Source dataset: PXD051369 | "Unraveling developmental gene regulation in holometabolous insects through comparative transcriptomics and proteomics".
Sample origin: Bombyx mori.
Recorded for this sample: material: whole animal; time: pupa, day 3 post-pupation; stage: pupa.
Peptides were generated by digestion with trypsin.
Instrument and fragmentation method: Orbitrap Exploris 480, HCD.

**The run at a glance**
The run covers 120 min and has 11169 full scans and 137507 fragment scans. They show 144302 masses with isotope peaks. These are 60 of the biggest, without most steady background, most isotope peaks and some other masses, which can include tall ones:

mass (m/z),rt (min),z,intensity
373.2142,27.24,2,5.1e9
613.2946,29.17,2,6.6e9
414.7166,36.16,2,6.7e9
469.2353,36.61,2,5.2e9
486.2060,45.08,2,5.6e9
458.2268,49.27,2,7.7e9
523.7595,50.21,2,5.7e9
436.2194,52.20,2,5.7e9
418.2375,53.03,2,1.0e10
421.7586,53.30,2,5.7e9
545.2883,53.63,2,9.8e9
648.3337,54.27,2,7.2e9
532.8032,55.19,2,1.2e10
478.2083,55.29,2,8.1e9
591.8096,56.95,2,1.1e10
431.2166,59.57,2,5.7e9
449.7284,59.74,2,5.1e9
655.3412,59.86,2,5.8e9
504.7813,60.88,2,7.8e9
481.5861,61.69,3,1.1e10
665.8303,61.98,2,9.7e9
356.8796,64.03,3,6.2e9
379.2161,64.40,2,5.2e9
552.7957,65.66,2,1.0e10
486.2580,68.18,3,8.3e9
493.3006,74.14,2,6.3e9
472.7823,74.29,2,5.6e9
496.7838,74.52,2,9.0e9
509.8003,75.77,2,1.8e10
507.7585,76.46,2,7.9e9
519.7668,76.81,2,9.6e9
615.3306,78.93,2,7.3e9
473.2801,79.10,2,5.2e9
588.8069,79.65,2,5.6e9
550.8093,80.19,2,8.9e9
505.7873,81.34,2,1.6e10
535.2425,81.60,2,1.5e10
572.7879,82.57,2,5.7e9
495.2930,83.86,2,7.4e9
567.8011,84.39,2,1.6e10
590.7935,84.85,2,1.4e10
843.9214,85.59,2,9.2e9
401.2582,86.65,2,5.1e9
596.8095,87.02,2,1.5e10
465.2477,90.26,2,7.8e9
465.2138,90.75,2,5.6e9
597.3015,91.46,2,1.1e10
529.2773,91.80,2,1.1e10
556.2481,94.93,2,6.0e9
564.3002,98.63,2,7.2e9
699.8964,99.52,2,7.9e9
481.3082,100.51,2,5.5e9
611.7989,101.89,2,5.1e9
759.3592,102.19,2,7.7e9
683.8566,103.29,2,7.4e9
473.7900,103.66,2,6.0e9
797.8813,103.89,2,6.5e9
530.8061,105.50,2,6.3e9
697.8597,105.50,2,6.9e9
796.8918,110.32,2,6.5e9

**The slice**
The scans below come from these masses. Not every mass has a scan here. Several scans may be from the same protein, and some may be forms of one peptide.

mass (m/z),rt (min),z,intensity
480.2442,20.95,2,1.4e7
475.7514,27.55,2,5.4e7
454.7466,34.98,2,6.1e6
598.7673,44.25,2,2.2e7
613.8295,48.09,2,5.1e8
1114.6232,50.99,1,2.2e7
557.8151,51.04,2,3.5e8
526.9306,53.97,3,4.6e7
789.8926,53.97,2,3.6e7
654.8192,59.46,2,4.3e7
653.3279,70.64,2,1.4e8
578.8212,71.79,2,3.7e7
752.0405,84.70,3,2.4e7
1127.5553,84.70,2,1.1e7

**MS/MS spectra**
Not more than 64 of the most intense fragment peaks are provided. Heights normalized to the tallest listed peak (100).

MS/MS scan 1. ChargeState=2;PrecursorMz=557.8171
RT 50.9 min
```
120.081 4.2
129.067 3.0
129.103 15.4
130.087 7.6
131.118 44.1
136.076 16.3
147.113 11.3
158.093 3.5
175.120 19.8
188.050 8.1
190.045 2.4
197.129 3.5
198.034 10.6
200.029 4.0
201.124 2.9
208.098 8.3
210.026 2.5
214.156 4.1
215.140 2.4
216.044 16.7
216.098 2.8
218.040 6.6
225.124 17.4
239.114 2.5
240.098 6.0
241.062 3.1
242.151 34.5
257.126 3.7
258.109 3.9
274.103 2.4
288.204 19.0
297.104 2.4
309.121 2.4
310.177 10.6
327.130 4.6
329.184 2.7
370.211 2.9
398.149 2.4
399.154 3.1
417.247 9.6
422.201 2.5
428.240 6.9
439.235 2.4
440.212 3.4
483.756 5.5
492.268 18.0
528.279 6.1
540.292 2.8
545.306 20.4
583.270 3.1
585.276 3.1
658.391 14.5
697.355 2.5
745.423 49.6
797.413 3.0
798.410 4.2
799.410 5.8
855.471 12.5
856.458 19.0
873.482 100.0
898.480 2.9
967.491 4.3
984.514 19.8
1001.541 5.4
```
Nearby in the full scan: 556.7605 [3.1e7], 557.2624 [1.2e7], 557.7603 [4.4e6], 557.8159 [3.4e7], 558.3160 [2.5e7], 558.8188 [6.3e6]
Proposed peptides:
1) LQQSLQELR [99%]
Source protein: Lamin Dm0 (101743323, A0A8R1WPW6)
Fragment ions:
158.093: y1-NH3
175.120: y1
201.124: int. SL
214.156: a2
216.098: int. QS
225.124: b2-NH3
240.098: int. QE-H2O
242.151: b2
257.126: int. QQ
258.109: int. QE
288.204: y2
329.184: int. QSL
370.211: b3
417.247: y3
428.240: y7-H2O 2+
439.235: b4-H2O
440.212: b4-NH3
492.268: y8-H2O 2+
528.279: y4-NH3
545.306: y4
658.391: y5
745.423: y6
855.471: y7-H2O
856.458: y7-NH3
873.482: y7
984.514: y8-NH3
1001.541: y8

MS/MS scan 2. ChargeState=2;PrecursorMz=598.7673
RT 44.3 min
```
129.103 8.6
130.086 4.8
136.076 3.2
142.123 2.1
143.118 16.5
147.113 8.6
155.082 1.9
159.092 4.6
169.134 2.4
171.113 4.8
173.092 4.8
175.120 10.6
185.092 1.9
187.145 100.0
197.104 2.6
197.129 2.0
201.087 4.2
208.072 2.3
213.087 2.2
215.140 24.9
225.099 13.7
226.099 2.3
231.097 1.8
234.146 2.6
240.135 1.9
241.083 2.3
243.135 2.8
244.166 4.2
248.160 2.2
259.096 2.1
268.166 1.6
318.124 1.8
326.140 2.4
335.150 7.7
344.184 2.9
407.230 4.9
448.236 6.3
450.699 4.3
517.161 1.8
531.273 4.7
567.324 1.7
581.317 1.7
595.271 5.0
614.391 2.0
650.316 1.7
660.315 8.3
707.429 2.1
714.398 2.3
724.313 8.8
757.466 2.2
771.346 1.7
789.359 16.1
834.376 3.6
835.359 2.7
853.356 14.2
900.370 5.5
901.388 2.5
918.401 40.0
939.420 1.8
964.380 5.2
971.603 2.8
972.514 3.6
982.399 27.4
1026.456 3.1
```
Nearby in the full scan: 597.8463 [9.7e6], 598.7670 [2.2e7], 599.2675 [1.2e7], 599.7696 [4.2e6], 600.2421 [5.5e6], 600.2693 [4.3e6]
Proposed peptides:
1) TLEEEM(+15.99)LC(+57.02)R [99%]
Source protein: Lamin Dm0 (101743323, A0A8R1WPW6)
Fragment ions:
175.120: y1
187.145: a2
197.129: b2-H2O
215.140: b2
243.135: int. LE
318.124: y2-NH3
335.150: y2
344.184: b3
448.236: y3
531.273: y4-CH4SO
595.271: y4
660.315: y5-CH4SO
724.313: y5
789.359: y6-CH4SO
853.356: y6
918.401: y7-CH4SO
964.380: y7-H2O
982.399: y7

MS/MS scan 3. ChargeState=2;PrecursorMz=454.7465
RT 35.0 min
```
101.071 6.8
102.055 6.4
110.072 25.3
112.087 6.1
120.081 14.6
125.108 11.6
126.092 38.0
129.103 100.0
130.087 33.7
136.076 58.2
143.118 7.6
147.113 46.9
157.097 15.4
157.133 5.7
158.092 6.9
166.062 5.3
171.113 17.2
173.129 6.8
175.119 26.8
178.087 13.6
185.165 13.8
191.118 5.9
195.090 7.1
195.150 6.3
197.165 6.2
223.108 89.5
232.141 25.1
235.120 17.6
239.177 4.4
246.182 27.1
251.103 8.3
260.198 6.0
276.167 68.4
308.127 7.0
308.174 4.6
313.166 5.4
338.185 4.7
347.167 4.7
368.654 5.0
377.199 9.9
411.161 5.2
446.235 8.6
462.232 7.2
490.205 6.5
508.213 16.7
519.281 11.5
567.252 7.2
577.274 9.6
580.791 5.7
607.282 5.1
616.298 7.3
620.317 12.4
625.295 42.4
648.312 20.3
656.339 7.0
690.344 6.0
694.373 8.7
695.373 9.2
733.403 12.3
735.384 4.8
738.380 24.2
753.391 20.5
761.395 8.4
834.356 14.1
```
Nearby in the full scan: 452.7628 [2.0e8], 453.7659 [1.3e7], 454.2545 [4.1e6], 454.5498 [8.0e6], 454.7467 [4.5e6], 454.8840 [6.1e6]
Proposed peptides:
1) (+42.01)-KLYADTR [85%]
2) other [15%]
Source protein: Lamin Dm0 (101743323, A0A8R1WPW6)
Fragment ions:
112.087: imm. R-NH3
136.076: imm. Y
143.118: a1
158.092: y1-NH3
171.113: b1
175.119: y1
223.108: y4-NH3 2+
276.167: y2
446.235: prec-NH3 2+
462.232: y4
607.282: y5-H2O
616.298: b5-NH3
625.295: y5
738.380: y6

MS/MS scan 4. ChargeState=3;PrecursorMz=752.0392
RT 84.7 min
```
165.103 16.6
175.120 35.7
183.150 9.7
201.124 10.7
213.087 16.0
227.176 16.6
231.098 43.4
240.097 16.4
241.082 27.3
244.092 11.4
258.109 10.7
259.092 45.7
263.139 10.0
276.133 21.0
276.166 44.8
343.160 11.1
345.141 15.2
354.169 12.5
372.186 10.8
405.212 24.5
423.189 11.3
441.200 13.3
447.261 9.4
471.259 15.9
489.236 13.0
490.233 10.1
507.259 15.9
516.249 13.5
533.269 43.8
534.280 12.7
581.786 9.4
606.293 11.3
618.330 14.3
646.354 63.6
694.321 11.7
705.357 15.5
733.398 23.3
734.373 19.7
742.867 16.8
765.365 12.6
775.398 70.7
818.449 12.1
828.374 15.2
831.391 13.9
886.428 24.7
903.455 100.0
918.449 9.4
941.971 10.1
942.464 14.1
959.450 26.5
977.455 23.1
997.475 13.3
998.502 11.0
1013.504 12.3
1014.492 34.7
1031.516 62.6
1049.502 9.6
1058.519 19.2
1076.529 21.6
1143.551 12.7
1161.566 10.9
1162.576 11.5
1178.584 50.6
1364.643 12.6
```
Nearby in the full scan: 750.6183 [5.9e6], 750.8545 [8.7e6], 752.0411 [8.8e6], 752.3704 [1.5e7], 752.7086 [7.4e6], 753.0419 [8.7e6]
Proposed peptides:
1) EELSFKDQVFQQELQETR [99%]
Source protein: Lamin Dm0 (101743323, A0A8R1WPW6)
Fragment ions:
175.120: y1
201.124: int. LS
231.098: a2
240.097: int. QE-H2O
241.082: b2-H2O
244.092: int. DQ
258.109: int. QE
259.092: b2
276.133: int. FQ
276.166: y2
343.160: int. DQV
354.169: b3-H2O
372.186: int. KDQ
405.212: y3
441.200: b4-H2O
471.259: int. KDQV
489.236: b8 2+
490.233: int. DQVF
507.259: y8-H2O 2+
533.269: y4
646.354: y5
734.373: b6
775.398: y6
831.391: b7-H2O
886.428: y7-NH3
903.455: y7
941.971: y15 2+
942.464: y15 2+ M+1
959.450: b8-H2O
977.455: b8
1013.504: y8-H2O
1014.492: y8-NH3
1031.516: y8
1058.519: b9-H2O
1076.529: b9
1161.566: y9-NH3
1162.576: y9-NH3 M+1
1178.584: y9

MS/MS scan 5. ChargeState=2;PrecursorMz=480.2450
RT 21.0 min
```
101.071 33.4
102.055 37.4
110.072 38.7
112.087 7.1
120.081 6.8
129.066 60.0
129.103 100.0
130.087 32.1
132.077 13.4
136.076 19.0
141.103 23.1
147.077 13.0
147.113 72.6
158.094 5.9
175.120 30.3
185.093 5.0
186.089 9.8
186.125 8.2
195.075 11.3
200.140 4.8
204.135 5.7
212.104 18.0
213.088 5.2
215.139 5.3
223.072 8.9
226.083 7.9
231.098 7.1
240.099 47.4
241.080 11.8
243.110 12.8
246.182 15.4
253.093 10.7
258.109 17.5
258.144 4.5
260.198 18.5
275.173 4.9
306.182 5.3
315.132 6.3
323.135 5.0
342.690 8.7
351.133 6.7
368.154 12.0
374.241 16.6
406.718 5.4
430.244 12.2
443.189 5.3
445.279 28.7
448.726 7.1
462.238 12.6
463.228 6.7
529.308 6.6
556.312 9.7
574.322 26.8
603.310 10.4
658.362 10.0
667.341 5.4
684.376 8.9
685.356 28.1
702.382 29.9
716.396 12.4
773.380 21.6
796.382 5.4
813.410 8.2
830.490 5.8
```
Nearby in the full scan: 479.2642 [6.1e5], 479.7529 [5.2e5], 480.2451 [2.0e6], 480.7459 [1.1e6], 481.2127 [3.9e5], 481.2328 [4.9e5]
Proposed peptides:
1) EQQEANIK [99%]
Source protein: Lamin Dm0 (101743323, A0A8R1WPW6)
Fragment ions:
101.071: imm. Q
102.055: a1
129.103: y1-H2O
130.087: y1-NH3
147.113: y1
240.099: b2-H2O
241.080: b2-NH3
258.109: b2
260.198: y2
315.132: int. EAN
342.690: y6-H2O 2+
368.154: b3-H2O
374.241: y3
406.718: y7-H2O 2+
443.189: int. QEAN
445.279: y4
556.312: y5-H2O
574.322: y5
684.376: y6-H2O
685.356: y6-NH3
702.382: y6
813.410: y7-NH3

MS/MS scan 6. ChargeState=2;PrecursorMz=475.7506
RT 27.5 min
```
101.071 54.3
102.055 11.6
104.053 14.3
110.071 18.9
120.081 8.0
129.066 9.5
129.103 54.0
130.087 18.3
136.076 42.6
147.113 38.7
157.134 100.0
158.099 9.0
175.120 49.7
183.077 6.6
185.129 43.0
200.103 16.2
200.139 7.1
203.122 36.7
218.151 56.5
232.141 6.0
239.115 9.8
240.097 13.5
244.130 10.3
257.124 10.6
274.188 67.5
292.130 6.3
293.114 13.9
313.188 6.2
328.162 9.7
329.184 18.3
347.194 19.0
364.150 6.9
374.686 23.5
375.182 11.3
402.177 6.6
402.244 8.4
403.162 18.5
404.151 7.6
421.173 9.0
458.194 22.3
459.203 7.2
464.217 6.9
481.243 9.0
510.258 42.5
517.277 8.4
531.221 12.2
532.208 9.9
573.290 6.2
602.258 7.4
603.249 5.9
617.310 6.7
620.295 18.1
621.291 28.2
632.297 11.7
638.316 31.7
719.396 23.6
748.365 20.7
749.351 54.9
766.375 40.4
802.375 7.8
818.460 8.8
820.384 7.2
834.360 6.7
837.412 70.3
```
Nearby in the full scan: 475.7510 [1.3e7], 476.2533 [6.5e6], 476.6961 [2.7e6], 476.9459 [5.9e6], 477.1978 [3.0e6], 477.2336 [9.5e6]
Proposed peptides:
1) LAQQYEAK [99%]
Source protein: Lamin Dm0 (101743323, A0A8R1WPW6)
Fragment ions:
101.071: imm. Q
102.055: imm. E
129.103: y1-H2O
130.087: y1-NH3
136.076: imm. Y
147.113: y1
157.134: a2
185.129: b2
200.103: int. AQ
200.139: y2-H2O
218.151: y2
257.124: int. QQ
292.130: int. QY
293.114: int. YE
313.188: b3
328.162: int. AQQ
329.184: y3-H2O
347.194: y3
364.150: int. YEA
374.686: y6-H2O 2+
375.182: y6-NH3 2+
403.162: int. QYE-H2O
421.173: int. QYE
510.258: y4
621.291: y5-NH3
638.316: y5
748.365: y6-H2O
749.351: y6-NH3
766.375: y6
820.384: y7-NH3
837.412: y7

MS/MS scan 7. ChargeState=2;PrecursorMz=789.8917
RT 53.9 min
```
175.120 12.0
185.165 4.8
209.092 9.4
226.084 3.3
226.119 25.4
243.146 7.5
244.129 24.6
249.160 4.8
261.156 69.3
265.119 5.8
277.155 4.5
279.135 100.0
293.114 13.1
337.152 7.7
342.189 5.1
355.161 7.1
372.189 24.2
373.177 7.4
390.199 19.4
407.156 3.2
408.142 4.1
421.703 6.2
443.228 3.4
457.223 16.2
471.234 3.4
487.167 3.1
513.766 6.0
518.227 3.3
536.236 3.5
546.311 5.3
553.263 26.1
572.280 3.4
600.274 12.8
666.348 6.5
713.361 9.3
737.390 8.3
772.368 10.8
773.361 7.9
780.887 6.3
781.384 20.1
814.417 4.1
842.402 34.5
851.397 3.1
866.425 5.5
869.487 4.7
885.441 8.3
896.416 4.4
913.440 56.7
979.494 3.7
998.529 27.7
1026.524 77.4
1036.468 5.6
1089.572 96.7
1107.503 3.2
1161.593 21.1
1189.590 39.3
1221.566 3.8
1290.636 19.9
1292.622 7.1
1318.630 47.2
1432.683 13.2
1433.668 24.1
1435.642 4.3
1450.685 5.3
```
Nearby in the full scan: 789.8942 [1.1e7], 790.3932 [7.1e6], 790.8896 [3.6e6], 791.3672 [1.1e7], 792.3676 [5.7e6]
Proposed peptides:
1) ANREEIEALYENK [99%]
Source protein: Lamin Dm0 (101743323, A0A8R1WPW6)
Fragment ions:
243.146: y2-H2O
244.129: y2-NH3
249.160: int. LY-CO
261.156: y2
265.119: int. YE-CO
277.155: int. LY
293.114: int. YE
342.189: b3
372.189: y3-H2O
373.177: y3-NH3
390.199: y3
407.156: int. YEN
421.703: b7 2+
457.223: b8 2+
471.234: b4
513.766: b9 2+
536.236: y4-NH3
553.263: y4
572.280: a5
600.274: b5
666.348: y5
713.361: b6
737.390: y6
780.887: prec-H2O 2+
781.384: prec-NH3 2+
842.402: b7
866.425: y7
885.441: a8
896.416: b8-NH3
913.440: b8
998.529: a9
1026.524: b9
1161.593: a10
1189.590: b10
1290.636: a11
1318.630: b11
1432.683: b12

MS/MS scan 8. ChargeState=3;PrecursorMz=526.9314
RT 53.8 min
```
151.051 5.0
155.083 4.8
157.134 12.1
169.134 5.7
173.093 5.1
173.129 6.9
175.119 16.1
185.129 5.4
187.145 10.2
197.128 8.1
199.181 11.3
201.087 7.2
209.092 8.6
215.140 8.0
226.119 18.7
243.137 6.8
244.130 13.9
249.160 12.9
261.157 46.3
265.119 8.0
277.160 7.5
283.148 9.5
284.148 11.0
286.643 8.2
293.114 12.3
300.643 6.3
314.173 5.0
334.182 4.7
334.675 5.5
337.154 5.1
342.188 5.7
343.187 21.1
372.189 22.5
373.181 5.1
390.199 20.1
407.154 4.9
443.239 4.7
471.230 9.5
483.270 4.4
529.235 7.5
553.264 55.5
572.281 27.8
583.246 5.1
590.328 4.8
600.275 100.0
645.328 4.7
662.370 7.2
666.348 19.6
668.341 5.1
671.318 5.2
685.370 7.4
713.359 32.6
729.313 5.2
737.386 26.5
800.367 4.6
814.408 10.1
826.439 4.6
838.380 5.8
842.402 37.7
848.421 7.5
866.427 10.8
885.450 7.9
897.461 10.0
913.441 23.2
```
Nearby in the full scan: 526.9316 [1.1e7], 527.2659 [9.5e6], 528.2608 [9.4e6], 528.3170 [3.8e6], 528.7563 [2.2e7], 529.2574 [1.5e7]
The same neutral mass as scan 7, at another charge and at about the same time. Shared peaks include scan 7's b7, b8, y2, y3, y4, y5, y6 and y7.
Proposed peptides:
1) ANREEIEALYENK [99%]
Source protein: Lamin Dm0 (101743323, A0A8R1WPW6)
Fragment ions:
157.134: int. AL-CO
173.093: int. EA-CO
185.129: int. AL
201.087: int. EA
244.130: y2-NH3
261.157: y2
265.119: int. YE-CO
293.114: int. YE
300.643: b5 2+
314.173: int. IEA
342.188: b3
372.189: y3-H2O
390.199: y3
407.154: int. YEN
443.239: a4
471.230: b4
529.235: int. NREE
553.264: y4
572.281: a5
583.246: b5-NH3
600.275: b5
666.348: y5
685.370: a6
713.359: b6
737.386: y6
814.408: a7
842.402: b7
848.421: y7-H2O
866.427: y7
885.450: a8
913.441: b8

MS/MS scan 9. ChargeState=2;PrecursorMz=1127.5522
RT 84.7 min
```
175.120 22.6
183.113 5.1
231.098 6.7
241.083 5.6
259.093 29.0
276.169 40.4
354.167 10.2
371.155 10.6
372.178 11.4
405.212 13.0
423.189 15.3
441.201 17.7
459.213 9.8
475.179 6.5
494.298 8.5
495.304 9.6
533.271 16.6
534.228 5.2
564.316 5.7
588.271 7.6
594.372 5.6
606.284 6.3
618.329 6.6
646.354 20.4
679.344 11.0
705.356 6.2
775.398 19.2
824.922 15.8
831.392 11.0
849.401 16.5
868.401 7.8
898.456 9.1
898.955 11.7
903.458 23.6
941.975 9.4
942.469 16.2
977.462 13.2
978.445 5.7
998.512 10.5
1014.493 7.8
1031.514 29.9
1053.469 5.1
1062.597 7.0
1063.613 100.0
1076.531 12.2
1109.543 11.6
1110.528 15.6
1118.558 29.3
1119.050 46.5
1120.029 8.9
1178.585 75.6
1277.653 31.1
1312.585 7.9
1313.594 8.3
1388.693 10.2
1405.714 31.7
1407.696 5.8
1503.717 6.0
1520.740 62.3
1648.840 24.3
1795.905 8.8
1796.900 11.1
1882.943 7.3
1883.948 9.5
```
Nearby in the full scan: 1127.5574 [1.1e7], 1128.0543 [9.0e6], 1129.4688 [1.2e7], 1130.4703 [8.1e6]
The same neutral mass as scan 4, at another charge and at about the same time. The peaks in common include that scan's y3, y4, y5, y6, y7, y8, y9 and y15 2+.
Proposed peptides:
1) EELSFKDQVFQQELQETR [99%]
Source protein: Lamin Dm0 (101743323, A0A8R1WPW6)
Fragment ions:
175.120: y1
231.098: a2
241.083: b2-H2O
259.093: b2
276.169: y2
354.167: b3-H2O
372.178: b3
405.212: y3
441.201: b4-H2O
459.213: b4
533.271: y4
588.271: b5-H2O
606.284: b5
646.354: y5
775.398: y6
824.922: y13 2+
831.392: b7-H2O
849.401: b7
898.456: y14 2+
898.955: y14 2+ M+1
903.458: y7
941.975: y15 2+
942.469: y15 2+ M+1
977.462: b8
998.512: y16 2+
1014.493: y8-NH3
1031.514: y8
1076.531: b9
1118.558: prec-H2O 2+
1119.050: prec-NH3 2+
1178.585: y9
1277.653: y10
1388.693: y11-NH3
1405.714: y11
1503.717: y12-NH3
1520.740: y12
1648.840: y13
1795.905: y14
1796.900: y14 M+1
1882.943: y15
1883.948: y15 M+1

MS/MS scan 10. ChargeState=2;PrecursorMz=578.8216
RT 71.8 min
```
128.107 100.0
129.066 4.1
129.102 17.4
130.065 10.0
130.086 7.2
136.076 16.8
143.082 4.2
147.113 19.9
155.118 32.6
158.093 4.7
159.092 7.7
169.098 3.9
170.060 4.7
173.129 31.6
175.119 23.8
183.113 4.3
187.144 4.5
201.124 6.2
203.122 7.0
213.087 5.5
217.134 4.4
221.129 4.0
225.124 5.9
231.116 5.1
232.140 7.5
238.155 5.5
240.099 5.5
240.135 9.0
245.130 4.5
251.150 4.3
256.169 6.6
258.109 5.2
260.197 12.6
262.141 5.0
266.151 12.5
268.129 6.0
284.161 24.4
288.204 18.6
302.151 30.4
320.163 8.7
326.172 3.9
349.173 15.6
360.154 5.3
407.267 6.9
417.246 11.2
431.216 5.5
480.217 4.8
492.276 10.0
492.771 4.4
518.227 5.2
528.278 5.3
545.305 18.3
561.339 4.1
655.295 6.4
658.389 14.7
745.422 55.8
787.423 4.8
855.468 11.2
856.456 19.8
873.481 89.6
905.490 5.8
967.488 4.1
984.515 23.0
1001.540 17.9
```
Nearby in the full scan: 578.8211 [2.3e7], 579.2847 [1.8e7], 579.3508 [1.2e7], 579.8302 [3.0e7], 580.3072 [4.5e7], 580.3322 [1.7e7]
Compared with scan 1, the neutral mass is about 42.01 Da heavier. The peaks in common include that scan's y1, y2, y3, y4, y5, y6, y7 and y8. Moved by the same mass: scan 1's b2 to 284.161.
Proposed peptides:
1) (+42.01)-LQQSLQELR [85%]
2) other [15%]
Source protein: Lamin Dm0 (101743323, A0A8R1WPW6)
Fragment ions:
128.107: a1
158.093: y1-NH3
173.129: int. SL-CO
175.119: y1
183.113: int. SL-H2O
201.124: int. SL
240.099: int. QE-H2O
256.169: a2
258.109: int. QE
266.151: b2-H2O
284.161: b2
288.204: y2
417.246: y3
528.278: y4-NH3
545.305: y4
658.389: y5
745.422: y6
855.468: y7-H2O
856.456: y7-NH3
873.481: y7
984.515: y8-NH3
1001.540: y8

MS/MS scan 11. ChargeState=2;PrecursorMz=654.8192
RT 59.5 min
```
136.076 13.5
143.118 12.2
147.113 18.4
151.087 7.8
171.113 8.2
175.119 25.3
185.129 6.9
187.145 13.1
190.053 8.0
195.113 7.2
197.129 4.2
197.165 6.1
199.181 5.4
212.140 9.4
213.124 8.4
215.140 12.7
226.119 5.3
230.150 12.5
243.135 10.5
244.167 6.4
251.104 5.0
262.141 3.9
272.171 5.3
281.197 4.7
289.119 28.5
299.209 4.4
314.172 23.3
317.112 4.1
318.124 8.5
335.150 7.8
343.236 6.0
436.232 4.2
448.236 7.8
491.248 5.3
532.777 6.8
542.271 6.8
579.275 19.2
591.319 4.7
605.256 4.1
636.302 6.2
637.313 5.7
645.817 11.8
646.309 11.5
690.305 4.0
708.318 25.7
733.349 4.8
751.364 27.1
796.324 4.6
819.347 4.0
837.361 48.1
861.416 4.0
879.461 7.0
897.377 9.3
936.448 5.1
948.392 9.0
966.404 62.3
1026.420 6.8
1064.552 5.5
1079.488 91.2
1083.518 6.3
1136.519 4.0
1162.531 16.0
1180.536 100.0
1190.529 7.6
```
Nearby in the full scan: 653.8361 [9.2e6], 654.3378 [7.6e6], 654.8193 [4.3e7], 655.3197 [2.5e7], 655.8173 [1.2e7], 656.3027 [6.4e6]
Relative to scan 2, this peptide measures about 112.10 Da heavier. Shared peaks include scan 2's y1, y2 and y3.
Proposed peptides:
1) KTLEEEMLC(+57.02)R [99%]
Source protein: Lamin Dm0 (101743323, A0A8R1WPW6)
Fragment ions:
175.119: y1
187.145: int. TL-CO
197.129: int. TL-H2O
212.140: b2-H2O
213.124: b2-NH3
215.140: int. TL
230.150: b2
243.135: int. LE
318.124: y2-NH3
335.150: y2
343.236: b3
448.236: y3
579.275: y4
645.817: prec-H2O 2+
646.309: prec-NH3 2+
690.305: y5-H2O
708.318: y5
819.347: y6-H2O
837.361: y6
948.392: y7-H2O
966.404: y7
1079.488: y8
1162.531: y9-H2O
1180.536: y9

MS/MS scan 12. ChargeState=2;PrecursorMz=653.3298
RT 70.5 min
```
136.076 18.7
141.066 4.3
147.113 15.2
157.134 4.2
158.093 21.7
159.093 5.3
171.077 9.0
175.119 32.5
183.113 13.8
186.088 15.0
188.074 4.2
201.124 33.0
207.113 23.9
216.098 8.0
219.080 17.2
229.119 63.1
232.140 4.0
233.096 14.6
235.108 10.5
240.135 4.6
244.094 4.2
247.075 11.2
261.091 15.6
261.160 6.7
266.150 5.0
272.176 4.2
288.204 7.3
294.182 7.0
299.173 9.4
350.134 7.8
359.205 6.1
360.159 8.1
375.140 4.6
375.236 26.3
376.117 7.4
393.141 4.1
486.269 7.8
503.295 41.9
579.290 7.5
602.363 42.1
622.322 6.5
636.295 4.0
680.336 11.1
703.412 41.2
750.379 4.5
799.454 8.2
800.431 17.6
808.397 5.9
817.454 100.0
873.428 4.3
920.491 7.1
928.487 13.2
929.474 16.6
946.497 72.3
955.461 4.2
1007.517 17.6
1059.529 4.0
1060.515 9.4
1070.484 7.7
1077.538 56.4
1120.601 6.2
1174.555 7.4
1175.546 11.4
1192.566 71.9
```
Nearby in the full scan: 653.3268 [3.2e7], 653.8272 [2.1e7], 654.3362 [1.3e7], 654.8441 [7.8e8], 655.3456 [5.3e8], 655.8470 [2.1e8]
Proposed peptides:
1) IDMENTVQSLR [99%]
Source protein: Lamin Dm0 (101743323, A0A8R1WPW6)
Fragment ions:
158.093: y1-NH3
175.119: y1
201.124: a2
216.098: int. NT
219.080: int. DM-CO
229.119: b2
233.096: int. ME-CO
244.094: int. EN
247.075: int. DM
261.091: int. ME
288.204: y2
360.159: b3
375.236: y3
376.117: int. DME
486.269: y4-NH3
503.295: y4
602.363: y5
703.412: y6
800.431: y7-NH3
817.454: y7
928.487: y8-H2O
929.474: y8-NH3
946.497: y8
1059.529: y9-H2O
1060.515: y9-NH3
1077.538: y9
1174.555: y10-H2O
1175.546: y10-NH3
1192.566: y10
Another precursor seems to contribute: SFDFQTGYPSR (2+, m/z 652.80): b2 235.108, b3 350.134, y3 359.205, y5 579.290, y6 680.336, y7 808.397, y8 955.461

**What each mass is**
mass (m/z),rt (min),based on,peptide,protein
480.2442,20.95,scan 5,EQQEANIK,Lamin Dm0 (A0A8R1WPW6)
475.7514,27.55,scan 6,LAQQYEAK,Lamin Dm0 (A0A8R1WPW6)
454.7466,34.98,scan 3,(+42.01)-KLYADTR,Lamin Dm0 (A0A8R1WPW6)
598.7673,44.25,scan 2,TLEEEM(+15.99)LC(+57.02)R,Lamin Dm0 (A0A8R1WPW6)
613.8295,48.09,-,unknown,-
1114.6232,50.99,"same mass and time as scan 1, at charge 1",LQQSLQELR,Lamin Dm0 (A0A8R1WPW6)
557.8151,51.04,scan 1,LQQSLQELR,Lamin Dm0 (A0A8R1WPW6)
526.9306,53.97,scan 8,ANREEIEALYENK,Lamin Dm0 (A0A8R1WPW6)
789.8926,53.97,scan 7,ANREEIEALYENK,Lamin Dm0 (A0A8R1WPW6)
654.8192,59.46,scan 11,KTLEEEMLC(+57.02)R,Lamin Dm0 (A0A8R1WPW6)
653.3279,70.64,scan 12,IDMENTVQSLR,Lamin Dm0 (A0A8R1WPW6)
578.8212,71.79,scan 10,(+42.01)-LQQSLQELR,Lamin Dm0 (A0A8R1WPW6)
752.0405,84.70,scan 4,EELSFKDQVFQQELQETR,Lamin Dm0 (A0A8R1WPW6)
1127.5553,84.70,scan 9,EELSFKDQVFQQELQETR,Lamin Dm0 (A0A8R1WPW6)

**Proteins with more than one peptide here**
- Scans 1, 2, 3, 4, 5, 6, 7, 8, 9, 10, 11 and 12: 9 peptides of Lamin Dm0 (101743323, A0A8R1WPW6). These scans cover residues 203-248 and 262-299 of its 620 residues.